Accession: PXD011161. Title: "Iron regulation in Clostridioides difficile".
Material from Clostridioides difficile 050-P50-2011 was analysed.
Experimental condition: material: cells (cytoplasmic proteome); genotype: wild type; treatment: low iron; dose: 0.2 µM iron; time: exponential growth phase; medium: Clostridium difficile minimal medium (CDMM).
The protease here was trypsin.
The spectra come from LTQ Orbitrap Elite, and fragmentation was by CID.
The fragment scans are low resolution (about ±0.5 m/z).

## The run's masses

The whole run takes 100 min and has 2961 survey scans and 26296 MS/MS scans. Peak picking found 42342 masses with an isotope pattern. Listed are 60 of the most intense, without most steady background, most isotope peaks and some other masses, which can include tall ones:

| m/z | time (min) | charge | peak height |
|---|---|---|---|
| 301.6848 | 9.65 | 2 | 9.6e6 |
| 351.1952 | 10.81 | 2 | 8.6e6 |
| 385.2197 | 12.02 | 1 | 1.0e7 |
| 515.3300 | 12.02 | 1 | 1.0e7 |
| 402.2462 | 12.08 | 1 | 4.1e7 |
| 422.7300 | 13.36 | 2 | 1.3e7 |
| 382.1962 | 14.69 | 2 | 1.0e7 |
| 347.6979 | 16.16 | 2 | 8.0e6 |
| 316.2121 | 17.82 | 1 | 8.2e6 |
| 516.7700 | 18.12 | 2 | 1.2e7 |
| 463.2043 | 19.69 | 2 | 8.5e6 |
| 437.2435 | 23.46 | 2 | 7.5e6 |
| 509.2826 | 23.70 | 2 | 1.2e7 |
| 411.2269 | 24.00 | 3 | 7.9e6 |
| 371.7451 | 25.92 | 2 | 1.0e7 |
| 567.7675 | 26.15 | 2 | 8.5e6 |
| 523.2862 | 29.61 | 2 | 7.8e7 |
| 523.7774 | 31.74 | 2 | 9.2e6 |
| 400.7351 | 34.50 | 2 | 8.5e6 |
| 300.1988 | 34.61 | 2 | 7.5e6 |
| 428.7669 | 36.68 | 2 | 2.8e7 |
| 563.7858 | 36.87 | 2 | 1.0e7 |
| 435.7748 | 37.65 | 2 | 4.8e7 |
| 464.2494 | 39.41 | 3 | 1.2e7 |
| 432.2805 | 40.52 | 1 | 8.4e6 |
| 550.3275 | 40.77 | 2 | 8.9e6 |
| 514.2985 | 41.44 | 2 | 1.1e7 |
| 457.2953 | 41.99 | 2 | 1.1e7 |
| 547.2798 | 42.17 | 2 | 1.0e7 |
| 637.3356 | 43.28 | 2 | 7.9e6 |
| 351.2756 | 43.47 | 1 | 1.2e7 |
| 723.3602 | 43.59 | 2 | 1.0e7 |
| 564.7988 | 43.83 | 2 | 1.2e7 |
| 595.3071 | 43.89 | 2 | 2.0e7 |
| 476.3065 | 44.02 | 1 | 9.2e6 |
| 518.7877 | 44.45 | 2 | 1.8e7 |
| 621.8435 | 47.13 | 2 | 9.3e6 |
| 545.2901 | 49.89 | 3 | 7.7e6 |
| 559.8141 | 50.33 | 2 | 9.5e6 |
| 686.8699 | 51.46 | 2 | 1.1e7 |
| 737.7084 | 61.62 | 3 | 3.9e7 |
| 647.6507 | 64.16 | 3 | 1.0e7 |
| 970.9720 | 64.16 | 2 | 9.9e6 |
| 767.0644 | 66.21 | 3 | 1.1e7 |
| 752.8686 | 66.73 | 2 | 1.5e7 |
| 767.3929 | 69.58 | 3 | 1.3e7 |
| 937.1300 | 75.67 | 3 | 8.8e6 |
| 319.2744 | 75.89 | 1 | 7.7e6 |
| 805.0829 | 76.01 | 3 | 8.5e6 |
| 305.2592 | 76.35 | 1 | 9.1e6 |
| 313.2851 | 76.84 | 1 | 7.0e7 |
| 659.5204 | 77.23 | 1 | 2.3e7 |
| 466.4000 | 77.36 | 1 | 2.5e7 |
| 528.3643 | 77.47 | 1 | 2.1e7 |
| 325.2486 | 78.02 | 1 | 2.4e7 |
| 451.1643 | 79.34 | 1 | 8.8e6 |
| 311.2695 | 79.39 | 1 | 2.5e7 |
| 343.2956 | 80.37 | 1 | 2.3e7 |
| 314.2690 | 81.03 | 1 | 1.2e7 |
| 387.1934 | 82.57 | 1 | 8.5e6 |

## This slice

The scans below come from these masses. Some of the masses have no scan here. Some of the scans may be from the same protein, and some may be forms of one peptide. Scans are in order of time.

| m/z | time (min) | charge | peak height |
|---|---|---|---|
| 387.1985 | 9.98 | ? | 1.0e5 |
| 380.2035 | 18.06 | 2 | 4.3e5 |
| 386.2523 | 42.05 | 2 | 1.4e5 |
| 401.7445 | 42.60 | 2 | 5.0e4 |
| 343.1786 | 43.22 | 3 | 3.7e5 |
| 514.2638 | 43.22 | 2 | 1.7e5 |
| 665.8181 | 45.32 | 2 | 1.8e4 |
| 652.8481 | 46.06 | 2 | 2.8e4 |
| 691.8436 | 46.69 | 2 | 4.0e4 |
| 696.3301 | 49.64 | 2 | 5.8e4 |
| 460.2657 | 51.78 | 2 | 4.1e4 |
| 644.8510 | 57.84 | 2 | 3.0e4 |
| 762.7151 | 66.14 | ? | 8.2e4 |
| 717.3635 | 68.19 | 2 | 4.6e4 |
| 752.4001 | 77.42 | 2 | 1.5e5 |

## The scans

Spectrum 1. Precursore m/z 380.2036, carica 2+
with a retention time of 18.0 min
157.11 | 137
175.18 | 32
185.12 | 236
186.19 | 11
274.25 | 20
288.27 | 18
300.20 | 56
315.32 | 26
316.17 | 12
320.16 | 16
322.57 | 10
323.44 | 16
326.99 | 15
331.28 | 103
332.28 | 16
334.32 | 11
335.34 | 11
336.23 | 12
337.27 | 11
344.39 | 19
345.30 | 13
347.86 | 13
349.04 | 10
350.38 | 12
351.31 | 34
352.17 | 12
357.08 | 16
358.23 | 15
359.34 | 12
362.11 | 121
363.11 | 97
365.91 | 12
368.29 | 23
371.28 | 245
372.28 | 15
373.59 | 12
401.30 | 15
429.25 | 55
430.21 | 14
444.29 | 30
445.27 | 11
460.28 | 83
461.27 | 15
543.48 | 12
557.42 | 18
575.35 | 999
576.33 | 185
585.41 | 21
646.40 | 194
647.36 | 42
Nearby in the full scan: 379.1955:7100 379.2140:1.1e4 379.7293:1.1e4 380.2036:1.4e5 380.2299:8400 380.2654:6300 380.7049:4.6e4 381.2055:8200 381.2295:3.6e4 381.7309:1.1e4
Candidates, best first:
#1 LADEGVR (99%)
Annotation:
- a2 or y1-H2O, 157.11
- y1, 175.18
- b2, 185.12
- y2, 274.25
- b3, 300.20
- y3, 331.28
- prec-H2O(2+), 371.28
- b4, 429.25
- b4+i, 430.21
- y4, 460.28
- y4+i, 461.27
- y5, 575.35
- y5+i, 576.33
- b6, 585.41
- y6, 646.40
- y6+i, 647.36

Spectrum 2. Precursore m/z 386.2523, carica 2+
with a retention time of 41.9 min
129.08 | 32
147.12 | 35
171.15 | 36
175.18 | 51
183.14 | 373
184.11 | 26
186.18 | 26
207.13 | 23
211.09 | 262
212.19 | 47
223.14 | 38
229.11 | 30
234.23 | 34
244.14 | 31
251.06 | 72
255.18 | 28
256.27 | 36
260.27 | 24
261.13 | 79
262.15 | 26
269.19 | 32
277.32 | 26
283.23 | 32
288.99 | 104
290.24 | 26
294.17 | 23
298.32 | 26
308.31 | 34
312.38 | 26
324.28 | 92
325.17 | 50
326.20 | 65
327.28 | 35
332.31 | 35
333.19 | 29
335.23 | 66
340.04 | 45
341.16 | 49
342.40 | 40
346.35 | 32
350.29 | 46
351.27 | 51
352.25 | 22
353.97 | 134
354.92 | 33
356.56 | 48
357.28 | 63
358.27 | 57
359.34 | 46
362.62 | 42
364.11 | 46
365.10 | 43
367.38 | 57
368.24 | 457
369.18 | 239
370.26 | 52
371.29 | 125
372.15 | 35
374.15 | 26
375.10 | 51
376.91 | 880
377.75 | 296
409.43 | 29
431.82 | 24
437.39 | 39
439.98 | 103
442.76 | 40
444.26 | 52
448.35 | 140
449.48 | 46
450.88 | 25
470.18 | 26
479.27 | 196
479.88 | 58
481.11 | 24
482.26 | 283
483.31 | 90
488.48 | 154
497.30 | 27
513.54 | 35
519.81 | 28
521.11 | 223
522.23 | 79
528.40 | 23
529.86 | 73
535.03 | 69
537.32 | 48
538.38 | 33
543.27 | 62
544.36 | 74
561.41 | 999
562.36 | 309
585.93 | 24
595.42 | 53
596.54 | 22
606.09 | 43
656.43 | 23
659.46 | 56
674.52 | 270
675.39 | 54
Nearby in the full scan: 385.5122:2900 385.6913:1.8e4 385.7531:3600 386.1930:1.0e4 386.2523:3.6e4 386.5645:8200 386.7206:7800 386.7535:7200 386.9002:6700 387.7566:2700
Candidates, best first:
#1 IPILTSK (90%)
Annotation:
- y1, 147.12
- a2, 183.14
- b2, 211.09
- y2, 234.23
- b3, 324.28
- y3, 335.23
- prec-H2O(2+), 376.91
- b4, 437.39
- y4, 448.35
- y4+i, 449.48
- y5, 561.41
- y5+i, 562.36

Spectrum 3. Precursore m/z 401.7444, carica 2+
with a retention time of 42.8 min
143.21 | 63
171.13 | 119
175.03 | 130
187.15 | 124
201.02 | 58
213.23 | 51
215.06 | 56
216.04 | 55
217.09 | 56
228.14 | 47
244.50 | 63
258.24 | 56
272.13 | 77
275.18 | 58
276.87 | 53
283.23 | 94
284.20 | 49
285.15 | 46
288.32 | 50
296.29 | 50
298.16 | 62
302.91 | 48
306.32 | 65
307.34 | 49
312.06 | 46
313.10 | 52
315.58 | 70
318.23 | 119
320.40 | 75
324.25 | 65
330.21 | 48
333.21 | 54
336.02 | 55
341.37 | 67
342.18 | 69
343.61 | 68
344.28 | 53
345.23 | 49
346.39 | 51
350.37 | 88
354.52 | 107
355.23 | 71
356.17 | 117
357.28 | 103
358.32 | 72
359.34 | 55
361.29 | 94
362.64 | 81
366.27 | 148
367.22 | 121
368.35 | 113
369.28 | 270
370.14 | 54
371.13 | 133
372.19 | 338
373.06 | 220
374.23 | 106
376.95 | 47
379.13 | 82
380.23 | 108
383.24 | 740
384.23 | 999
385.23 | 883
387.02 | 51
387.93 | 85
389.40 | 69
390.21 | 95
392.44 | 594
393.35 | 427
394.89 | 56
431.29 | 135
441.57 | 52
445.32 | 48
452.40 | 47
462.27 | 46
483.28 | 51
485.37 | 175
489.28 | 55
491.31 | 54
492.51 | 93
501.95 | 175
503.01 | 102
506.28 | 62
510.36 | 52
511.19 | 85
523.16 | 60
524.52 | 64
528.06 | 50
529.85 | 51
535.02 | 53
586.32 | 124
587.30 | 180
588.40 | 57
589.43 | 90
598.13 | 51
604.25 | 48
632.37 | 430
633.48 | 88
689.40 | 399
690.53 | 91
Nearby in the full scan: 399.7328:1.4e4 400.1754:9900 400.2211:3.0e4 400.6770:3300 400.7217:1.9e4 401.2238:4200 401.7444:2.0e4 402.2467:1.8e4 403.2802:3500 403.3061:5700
Candidates, best first:
#1 IGFIPQK (95%)
Annotation:
- a2, 143.21
- b2, 171.13
- y2, 275.18
- b3, 318.23
- y3-NH3, 355.23
- y3, 372.19
- prec-H2O(2+), 392.44
- b4, 431.29
- y4, 485.37
- b5-H2O, 510.36
- y5, 632.37
- y5+i, 633.48
- y6, 689.40
- y6+i, 690.53

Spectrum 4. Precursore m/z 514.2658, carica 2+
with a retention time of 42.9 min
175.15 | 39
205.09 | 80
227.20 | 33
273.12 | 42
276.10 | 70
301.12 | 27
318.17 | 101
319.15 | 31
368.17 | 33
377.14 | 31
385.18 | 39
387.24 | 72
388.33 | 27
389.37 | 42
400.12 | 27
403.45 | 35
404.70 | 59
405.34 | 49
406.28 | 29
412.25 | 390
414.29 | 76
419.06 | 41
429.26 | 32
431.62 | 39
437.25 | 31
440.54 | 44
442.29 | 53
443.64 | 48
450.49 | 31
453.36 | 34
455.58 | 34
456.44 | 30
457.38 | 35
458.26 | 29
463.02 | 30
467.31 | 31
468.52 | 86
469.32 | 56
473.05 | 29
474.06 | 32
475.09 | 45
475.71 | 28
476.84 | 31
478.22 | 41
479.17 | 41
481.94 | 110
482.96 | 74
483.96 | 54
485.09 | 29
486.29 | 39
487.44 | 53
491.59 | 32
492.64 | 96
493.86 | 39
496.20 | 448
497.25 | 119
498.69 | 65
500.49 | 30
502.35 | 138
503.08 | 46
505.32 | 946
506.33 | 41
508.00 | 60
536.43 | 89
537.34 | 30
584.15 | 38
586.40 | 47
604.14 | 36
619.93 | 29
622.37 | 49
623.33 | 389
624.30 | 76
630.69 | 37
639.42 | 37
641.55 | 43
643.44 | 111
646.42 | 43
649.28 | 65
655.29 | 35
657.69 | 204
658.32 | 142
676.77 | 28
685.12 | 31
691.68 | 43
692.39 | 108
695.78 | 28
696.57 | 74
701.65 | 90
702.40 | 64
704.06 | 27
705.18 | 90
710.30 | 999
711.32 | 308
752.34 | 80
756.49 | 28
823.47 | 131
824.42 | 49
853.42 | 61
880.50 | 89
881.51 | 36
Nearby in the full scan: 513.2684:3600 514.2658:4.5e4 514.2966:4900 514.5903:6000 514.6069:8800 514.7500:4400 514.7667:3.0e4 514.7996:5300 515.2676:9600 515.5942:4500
Candidates, best first:
#1 FGISSM[Oxidation]ITR (99%)
Annotation:
- y1, 175.15
- b2, 205.09
- y2, 276.10
- b3, 318.17
- b4-H2O, 387.24
- b4-H2O+i, 388.33
- y7(2+), 412.25
- prec-H2O(2+), 505.32
- y4, 536.43
- y4+i, 537.34
- y5, 623.33
- y5+i, 624.30
- y6-H2O, 692.39
- y6, 710.30
- y6+i, 711.32
- b7, 752.34
- y7, 823.47
- y7+i, 824.42
- b8, 853.42
- y8, 880.50
- y8+i, 881.51

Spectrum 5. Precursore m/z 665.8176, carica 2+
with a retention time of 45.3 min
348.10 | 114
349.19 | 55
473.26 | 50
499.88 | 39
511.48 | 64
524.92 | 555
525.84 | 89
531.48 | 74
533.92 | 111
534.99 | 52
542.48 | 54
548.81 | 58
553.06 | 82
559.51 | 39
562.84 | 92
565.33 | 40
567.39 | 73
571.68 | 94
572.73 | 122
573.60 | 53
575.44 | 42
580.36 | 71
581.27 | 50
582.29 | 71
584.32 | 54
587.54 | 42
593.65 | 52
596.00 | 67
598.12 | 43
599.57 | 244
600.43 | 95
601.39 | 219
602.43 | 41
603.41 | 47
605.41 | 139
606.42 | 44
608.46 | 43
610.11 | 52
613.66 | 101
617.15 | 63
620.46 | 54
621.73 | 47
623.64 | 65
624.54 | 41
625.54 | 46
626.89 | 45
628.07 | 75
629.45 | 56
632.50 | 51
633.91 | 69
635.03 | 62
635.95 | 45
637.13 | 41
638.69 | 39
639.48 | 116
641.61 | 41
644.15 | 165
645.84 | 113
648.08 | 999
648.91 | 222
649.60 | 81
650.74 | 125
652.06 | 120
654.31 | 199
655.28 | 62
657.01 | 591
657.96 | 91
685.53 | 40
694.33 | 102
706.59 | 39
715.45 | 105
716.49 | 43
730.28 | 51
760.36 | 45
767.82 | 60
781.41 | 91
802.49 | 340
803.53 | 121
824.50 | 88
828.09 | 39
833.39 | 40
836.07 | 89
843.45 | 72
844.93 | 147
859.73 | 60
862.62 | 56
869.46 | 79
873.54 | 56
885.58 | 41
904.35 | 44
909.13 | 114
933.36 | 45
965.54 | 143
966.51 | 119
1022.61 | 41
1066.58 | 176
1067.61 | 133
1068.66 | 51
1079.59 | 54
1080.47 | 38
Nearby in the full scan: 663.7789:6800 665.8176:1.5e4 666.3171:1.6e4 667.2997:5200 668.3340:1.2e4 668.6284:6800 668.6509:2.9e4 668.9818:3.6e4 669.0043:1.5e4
Candidates, best first:
#1 YTTYSNPLTDR (99%)
Annotation:
- y9-H2O(2+), 524.92
- y9(2+), 533.92
- y5, 601.39
- y5+i, 602.43
- prec-H2O(2+), 657.01
- y6, 715.45
- y6+i, 716.49
- b6, 730.28
- y7, 802.49
- y7+i, 803.53
- y8, 965.54
- y9, 1066.58
- y9+i, 1067.61

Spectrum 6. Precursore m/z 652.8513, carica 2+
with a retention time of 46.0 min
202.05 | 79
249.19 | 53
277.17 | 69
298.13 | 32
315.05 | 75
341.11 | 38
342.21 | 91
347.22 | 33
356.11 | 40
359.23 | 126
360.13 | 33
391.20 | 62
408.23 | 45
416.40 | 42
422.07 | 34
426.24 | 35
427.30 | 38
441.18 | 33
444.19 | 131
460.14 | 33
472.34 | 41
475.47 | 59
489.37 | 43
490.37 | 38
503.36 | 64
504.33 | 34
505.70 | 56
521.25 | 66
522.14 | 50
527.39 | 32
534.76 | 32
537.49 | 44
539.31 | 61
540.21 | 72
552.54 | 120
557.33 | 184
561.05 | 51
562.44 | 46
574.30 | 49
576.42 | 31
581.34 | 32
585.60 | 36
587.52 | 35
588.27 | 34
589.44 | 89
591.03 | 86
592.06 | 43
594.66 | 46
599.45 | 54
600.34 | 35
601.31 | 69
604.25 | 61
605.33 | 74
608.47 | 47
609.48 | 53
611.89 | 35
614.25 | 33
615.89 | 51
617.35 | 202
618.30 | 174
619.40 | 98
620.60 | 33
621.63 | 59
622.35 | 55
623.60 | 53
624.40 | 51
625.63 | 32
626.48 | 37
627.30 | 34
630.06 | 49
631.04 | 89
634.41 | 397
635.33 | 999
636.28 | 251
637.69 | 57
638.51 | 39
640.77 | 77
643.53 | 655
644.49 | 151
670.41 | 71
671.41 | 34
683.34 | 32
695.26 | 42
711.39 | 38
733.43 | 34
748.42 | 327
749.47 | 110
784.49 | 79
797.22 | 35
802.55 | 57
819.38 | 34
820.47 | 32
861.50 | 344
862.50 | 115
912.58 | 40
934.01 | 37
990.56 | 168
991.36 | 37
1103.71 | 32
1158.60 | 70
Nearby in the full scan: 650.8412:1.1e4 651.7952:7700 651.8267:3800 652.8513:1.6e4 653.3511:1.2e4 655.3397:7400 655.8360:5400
Candidates, best first:
#1 SNIEIINM[Oxidation]NIK (90%)
Annotation:
- b2, 202.05
- b3-NH3, 298.13
- b4-H2O, 426.24
- b4, 444.19
- y4, 521.25
- b5-H2O, 539.31
- y9(2+), 552.54
- b5, 557.33
- y5-H2O, 617.35
- y5, 635.33
- y5+i, 636.28
- prec-H2O(2+), 643.53
- b6, 670.41
- b6+i, 671.41
- y6, 748.42
- y6+i, 749.47
- b7, 784.49
- y7, 861.50
- y7+i, 862.50
- y8, 990.56
- y9, 1103.71
- b10, 1158.60

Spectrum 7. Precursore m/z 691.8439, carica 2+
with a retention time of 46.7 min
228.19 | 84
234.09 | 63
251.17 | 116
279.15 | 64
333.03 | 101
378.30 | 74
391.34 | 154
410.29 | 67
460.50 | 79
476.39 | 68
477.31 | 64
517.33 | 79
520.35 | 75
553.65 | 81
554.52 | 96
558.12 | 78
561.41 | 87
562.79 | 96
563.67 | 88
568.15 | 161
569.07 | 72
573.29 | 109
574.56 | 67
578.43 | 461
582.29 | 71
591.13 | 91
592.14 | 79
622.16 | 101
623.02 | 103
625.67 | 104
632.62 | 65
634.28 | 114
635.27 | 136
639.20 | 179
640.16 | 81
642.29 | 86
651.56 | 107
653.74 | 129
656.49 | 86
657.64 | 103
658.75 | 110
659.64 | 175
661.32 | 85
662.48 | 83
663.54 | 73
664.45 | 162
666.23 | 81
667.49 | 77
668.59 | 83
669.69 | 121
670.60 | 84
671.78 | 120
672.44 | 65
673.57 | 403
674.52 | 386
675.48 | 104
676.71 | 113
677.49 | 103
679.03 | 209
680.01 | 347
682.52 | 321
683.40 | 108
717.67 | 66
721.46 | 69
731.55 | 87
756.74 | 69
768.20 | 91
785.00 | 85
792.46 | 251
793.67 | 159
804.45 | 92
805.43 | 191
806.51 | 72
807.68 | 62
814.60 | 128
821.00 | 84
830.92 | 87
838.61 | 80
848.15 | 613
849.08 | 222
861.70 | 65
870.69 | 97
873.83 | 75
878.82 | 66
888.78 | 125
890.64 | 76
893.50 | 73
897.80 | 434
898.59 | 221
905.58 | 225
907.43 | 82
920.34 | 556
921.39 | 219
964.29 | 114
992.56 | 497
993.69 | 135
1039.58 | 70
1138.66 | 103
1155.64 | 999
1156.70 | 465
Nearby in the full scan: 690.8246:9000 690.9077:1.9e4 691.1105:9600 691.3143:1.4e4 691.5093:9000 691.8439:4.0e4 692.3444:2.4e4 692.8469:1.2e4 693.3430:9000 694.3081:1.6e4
Candidates, best first:
#1 NIYSLDNSSIEK (99%)
Annotation:
- b2, 228.19
- b3, 391.34
- y4, 476.39
- b5-H2O, 573.29
- y10(2+), 578.43
- prec-H2O(2+), 682.52
- y7, 792.46
- y8, 905.58
- b8, 907.43
- y9, 992.56
- y9+i, 993.69
- y10, 1155.64
- y10+i, 1156.70

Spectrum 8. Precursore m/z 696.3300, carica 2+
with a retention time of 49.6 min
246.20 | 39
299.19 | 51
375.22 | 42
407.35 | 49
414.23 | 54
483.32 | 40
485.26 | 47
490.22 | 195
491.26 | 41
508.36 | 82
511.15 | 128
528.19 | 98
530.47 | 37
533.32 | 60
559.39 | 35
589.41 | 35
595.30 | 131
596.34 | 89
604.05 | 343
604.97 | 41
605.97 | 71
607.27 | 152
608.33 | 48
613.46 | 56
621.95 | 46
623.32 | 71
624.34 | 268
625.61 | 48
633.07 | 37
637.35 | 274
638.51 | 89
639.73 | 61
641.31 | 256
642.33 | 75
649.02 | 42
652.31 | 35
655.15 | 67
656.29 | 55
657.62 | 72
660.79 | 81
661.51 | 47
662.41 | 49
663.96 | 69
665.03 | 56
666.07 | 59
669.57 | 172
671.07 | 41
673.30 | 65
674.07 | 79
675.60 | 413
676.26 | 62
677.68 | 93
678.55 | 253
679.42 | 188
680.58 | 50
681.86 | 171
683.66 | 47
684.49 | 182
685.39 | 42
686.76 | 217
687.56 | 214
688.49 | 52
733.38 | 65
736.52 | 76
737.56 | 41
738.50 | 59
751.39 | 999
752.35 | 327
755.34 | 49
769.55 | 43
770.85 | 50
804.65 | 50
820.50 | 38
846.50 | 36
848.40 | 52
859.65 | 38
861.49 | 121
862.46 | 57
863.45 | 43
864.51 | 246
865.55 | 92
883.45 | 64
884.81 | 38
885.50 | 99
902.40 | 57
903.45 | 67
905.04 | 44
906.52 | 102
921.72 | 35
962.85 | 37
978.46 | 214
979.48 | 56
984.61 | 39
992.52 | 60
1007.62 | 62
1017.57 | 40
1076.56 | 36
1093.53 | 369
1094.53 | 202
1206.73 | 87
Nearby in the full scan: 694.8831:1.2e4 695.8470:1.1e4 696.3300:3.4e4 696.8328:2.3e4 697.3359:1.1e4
Candidates, best first:
#1 ANIDNINFDEAR (99%)
Annotation:
- y2, 246.20
- b3, 299.19
- y3, 375.22
- b4, 414.23
- y4, 490.22
- y4+i, 491.26
- b5-NH3, 511.15
- b5, 528.19
- y10(2+), 604.05
- b6-H2O, 623.32
- b6-NH3, 624.34
- y5, 637.35
- y5+i, 638.51
- b6, 641.31
- b6+i, 642.33
- y11(2+), 660.79
- y6-H2O, 733.38
- y6, 751.39
- y6+i, 752.35
- b7, 755.34
- y7-H2O, 846.50
- y7, 864.51
- y7+i, 865.55
- b8-NH3, 885.50
- b8, 902.40
- y8, 978.46
- y8+i, 979.48
- b9, 1017.57
- y9, 1093.53
- y9+i, 1094.53
- y10, 1206.73

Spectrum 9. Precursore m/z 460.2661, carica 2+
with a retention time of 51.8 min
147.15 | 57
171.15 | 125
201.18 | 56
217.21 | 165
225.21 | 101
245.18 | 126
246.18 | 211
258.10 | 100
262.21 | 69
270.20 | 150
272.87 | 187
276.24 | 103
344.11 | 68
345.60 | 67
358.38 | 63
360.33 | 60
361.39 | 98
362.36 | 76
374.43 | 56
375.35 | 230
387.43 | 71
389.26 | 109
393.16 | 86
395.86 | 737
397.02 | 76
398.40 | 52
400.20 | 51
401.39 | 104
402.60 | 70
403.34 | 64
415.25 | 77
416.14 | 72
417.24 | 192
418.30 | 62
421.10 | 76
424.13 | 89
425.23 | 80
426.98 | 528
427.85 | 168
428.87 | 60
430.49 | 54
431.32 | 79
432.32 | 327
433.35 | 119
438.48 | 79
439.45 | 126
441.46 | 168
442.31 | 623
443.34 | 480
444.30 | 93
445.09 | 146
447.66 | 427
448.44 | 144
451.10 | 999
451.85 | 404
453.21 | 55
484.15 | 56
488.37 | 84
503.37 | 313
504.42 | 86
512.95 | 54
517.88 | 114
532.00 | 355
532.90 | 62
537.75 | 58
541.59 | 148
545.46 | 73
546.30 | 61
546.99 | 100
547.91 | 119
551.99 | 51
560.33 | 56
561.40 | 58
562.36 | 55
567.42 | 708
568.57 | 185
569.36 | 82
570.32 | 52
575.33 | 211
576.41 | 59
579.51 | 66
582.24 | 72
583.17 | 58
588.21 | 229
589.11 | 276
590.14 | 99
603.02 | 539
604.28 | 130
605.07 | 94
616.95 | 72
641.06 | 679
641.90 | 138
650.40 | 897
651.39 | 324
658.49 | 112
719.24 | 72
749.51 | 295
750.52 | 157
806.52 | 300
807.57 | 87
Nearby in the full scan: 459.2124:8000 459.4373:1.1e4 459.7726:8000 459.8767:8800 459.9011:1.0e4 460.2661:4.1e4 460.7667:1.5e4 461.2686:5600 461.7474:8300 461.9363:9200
Candidates, best first:
#1 LGVFAGIDK (99%)
Annotation:
- y1, 147.15
- b2, 171.15
- y2-NH3, 245.18
- y2, 262.21
- b3, 270.20
- y3 or y7(2+), 375.35
- y4-NH3, 415.25
- b4, 417.24
- b4+i, 418.30
- y4, 432.32
- y4+i, 433.35
- prec-H2O(2+), 451.10
- b5, 488.37
- y5, 503.37
- y5+i, 504.42
- b6, 545.46
- y6, 650.40
- y6+i, 651.39
- b7, 658.49
- y7, 749.51
- y7+i, 750.52
- y8, 806.52
- y8+i, 807.57

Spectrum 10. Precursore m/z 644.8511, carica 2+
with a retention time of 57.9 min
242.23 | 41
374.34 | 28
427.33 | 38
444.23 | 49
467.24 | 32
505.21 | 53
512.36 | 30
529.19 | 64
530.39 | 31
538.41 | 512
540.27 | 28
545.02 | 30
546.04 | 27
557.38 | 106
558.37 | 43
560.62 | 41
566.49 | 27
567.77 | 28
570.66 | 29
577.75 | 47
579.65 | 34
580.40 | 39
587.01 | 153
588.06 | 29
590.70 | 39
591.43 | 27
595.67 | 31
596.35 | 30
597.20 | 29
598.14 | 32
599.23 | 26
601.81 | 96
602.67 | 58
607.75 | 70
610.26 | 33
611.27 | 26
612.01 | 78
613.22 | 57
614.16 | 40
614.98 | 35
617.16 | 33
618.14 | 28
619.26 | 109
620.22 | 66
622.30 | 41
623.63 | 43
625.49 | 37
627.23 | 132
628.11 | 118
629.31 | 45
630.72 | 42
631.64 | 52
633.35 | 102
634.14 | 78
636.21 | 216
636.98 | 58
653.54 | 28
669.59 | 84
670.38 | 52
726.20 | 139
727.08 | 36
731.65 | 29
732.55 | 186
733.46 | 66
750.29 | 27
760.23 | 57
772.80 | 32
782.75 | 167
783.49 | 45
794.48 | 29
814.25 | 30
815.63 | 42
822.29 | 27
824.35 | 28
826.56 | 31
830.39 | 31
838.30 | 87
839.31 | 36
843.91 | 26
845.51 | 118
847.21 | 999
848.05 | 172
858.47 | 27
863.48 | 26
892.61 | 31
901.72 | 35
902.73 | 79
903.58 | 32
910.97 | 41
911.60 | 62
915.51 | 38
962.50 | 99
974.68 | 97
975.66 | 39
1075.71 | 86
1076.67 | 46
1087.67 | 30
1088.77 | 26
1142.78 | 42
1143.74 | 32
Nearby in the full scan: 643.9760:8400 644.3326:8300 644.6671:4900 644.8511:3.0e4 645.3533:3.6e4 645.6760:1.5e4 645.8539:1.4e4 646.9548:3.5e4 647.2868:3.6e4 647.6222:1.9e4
Relative to scan 6, the neutral mass is about 16.00 Da lighter. The peaks in common include scan 6's b4 and b5. Shifted by that mass: scan 6's b10 to 1142.78, y4 to 505.21, y5 to 619.26, y6 to 732.55, y7 to 845.51.
Candidates, best first:
#1 SNIEIINMNIK (90%)
Annotation:
- y3, 374.34
- b4-NH3, 427.33
- b4, 444.23
- y4, 505.21
- b5, 557.38
- b5+i, 558.37
- y10(2+), 601.81
- y5, 619.26
- prec-H2O(2+), 636.21
- y6, 732.55
- y6+i, 733.46
- y7, 845.51
- b8, 915.51
- y8, 974.68
- y8+i, 975.66
- y9, 1087.67
- y9+i, 1088.77
- b10, 1142.78
- b10+i, 1143.74

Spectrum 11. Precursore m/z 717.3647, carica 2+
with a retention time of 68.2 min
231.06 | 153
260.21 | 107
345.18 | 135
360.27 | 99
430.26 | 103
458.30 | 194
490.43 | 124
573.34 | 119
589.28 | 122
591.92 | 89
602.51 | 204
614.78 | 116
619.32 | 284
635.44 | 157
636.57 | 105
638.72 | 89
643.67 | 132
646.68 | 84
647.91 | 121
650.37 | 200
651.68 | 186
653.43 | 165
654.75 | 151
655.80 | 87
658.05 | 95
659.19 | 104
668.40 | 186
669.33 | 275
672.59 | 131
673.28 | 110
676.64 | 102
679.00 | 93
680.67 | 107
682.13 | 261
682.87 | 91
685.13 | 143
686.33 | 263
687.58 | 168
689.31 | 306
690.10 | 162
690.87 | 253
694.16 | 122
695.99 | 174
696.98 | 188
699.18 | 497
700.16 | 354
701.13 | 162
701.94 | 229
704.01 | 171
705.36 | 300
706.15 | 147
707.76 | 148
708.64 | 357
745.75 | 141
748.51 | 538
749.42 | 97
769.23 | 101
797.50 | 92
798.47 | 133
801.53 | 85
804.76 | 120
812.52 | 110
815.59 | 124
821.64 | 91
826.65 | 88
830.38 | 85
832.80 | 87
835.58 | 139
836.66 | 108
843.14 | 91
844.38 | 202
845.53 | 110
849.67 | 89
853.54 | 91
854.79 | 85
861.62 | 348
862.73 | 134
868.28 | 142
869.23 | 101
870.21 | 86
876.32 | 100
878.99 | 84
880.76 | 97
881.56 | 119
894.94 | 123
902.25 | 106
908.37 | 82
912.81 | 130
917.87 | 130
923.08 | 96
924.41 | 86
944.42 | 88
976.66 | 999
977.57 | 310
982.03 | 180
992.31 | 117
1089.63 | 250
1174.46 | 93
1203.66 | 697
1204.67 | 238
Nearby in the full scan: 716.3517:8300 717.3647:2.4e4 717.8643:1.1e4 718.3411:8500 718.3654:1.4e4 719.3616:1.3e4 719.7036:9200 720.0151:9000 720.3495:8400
Candidates, best first:
#1 TENLDLEEMVLK (99%)
Annotation:
- b2, 231.06
- y2, 260.21
- b3, 345.18
- a4, 430.26
- b4, 458.30
- y4, 490.43
- b5, 573.34
- y5, 619.32
- b6-H2O, 668.40
- b6-NH3, 669.33
- b6, 686.33
- prec-H2O(2+), 708.64
- y6, 748.51
- y6+i, 749.42
- b7-H2O, 797.50
- y7, 861.62
- y7+i, 862.73
- b8, 944.42
- y8, 976.66
- y8+i, 977.57
- y9, 1089.63
- b10, 1174.46
- y10, 1203.66
- y10+i, 1204.67

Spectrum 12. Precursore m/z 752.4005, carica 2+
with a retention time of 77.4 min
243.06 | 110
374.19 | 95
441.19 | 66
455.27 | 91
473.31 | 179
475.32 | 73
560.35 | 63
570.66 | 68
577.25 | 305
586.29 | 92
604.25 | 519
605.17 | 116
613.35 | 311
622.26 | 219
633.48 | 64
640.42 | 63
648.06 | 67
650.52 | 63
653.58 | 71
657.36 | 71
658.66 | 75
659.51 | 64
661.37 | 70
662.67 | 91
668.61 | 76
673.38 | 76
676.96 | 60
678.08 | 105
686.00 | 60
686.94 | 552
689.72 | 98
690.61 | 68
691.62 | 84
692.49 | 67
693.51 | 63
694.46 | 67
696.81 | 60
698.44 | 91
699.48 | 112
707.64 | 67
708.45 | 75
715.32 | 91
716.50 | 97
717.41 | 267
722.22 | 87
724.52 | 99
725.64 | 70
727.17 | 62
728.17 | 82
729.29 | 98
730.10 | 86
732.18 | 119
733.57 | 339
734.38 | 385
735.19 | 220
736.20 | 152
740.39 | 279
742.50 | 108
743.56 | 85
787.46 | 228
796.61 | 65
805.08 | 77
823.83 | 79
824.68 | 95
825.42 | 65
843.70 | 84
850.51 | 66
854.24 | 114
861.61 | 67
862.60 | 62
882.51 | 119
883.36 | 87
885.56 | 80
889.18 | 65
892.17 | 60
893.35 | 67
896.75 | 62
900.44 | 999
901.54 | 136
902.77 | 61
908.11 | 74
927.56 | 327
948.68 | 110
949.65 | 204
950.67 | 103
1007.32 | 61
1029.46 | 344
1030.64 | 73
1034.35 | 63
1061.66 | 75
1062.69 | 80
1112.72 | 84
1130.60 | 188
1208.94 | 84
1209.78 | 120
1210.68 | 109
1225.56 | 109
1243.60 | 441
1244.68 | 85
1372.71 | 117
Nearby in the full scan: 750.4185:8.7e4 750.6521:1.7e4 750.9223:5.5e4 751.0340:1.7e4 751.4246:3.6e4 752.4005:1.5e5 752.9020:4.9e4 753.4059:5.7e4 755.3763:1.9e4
Candidates, best first:
#1 LFSDNPLIETLEI (98%)
Annotation:
- b2-H2O or y2-H2O, 243.06
- y3, 374.19
- y4, 475.32
- b5-NH3, 560.35
- b5, 577.25
- y5-H2O, 586.29
- y5, 604.25
- y5+i, 605.17
- b6-NH3, 657.36
- y6, 717.41
- b7, 787.46
- b8-H2O, 882.51
- b8, 900.44
- b8+i, 901.54
- y8, 927.56
- b9, 1029.46
- b9+i, 1030.64
- b10, 1130.60
- b11-H2O or y11-H2O, 1225.56
- y11, 1243.60
- y11+i, 1244.68
- b12, 1372.71

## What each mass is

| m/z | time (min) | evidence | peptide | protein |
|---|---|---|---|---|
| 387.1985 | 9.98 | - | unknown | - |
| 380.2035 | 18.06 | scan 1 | LADEGVR | fliL |
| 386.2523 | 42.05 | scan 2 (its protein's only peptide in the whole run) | IPILTSK | Membrane protein (A0AB74QDE3) (rests on one peptide) |
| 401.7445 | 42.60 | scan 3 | IGFIPQK | ABC transporter ATP-binding protein (A0A9Q9QQ79) |
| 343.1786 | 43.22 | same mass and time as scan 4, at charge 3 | FGISSM[Oxidation]ITR | ABC transporter ATP-binding protein (A0A9Q9QQ79) |
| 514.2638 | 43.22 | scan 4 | FGISSM[Oxidation]ITR | ABC transporter ATP-binding protein (A0A9Q9QQ79) |
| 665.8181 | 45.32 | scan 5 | YTTYSNPLTDR | Adenylosuccinate lyase (A0A9P3WSH4) |
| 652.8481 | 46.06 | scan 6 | SNIEIINM[Oxidation]NIK | Magnesium transporter (Q18BU8) |
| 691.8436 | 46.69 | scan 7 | NIYSLDNSSIEK | cobT |
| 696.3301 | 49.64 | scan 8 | ANIDNINFDEAR | Adenylosuccinate lyase (A0A9P3WSH4) |
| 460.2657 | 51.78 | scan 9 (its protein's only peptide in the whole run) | LGVFAGIDK | fabZ (rests on one peptide) |
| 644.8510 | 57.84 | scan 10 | SNIEIINMNIK | Magnesium transporter (Q18BU8) |
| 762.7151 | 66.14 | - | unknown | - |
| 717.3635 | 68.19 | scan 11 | TENLDLEEMVLK | fliL |
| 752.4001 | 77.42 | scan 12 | LFSDNPLIETLEI | Magnesium transporter (Q18BU8) |

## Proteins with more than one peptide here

- Scans 1 and 11: 2 peptides of Flagellar protein FliL (fliL, A0AB74R2K3). These scans cover residues 53-71 of its 147 residues.
- Scans 3 and 4: 2 peptides of ABC transporter ATP-binding protein (KRQ00_002438, A0A9Q9QQ79). These scans cover residues 107-115 and 409-415 of its 575 residues.
- Scans 5 and 8: 2 peptides of Adenylosuccinate lyase (KRQ00_000507, A0A9P3WSH4). These scans cover residues 6-16 and 63-74 of its 481 residues.
- Scans 6, 10 and 12: 2 peptides of Magnesium transporter (CD630_14250, Q18BU8). These scans cover residues 175-185 and 212-224 of its 224 residues.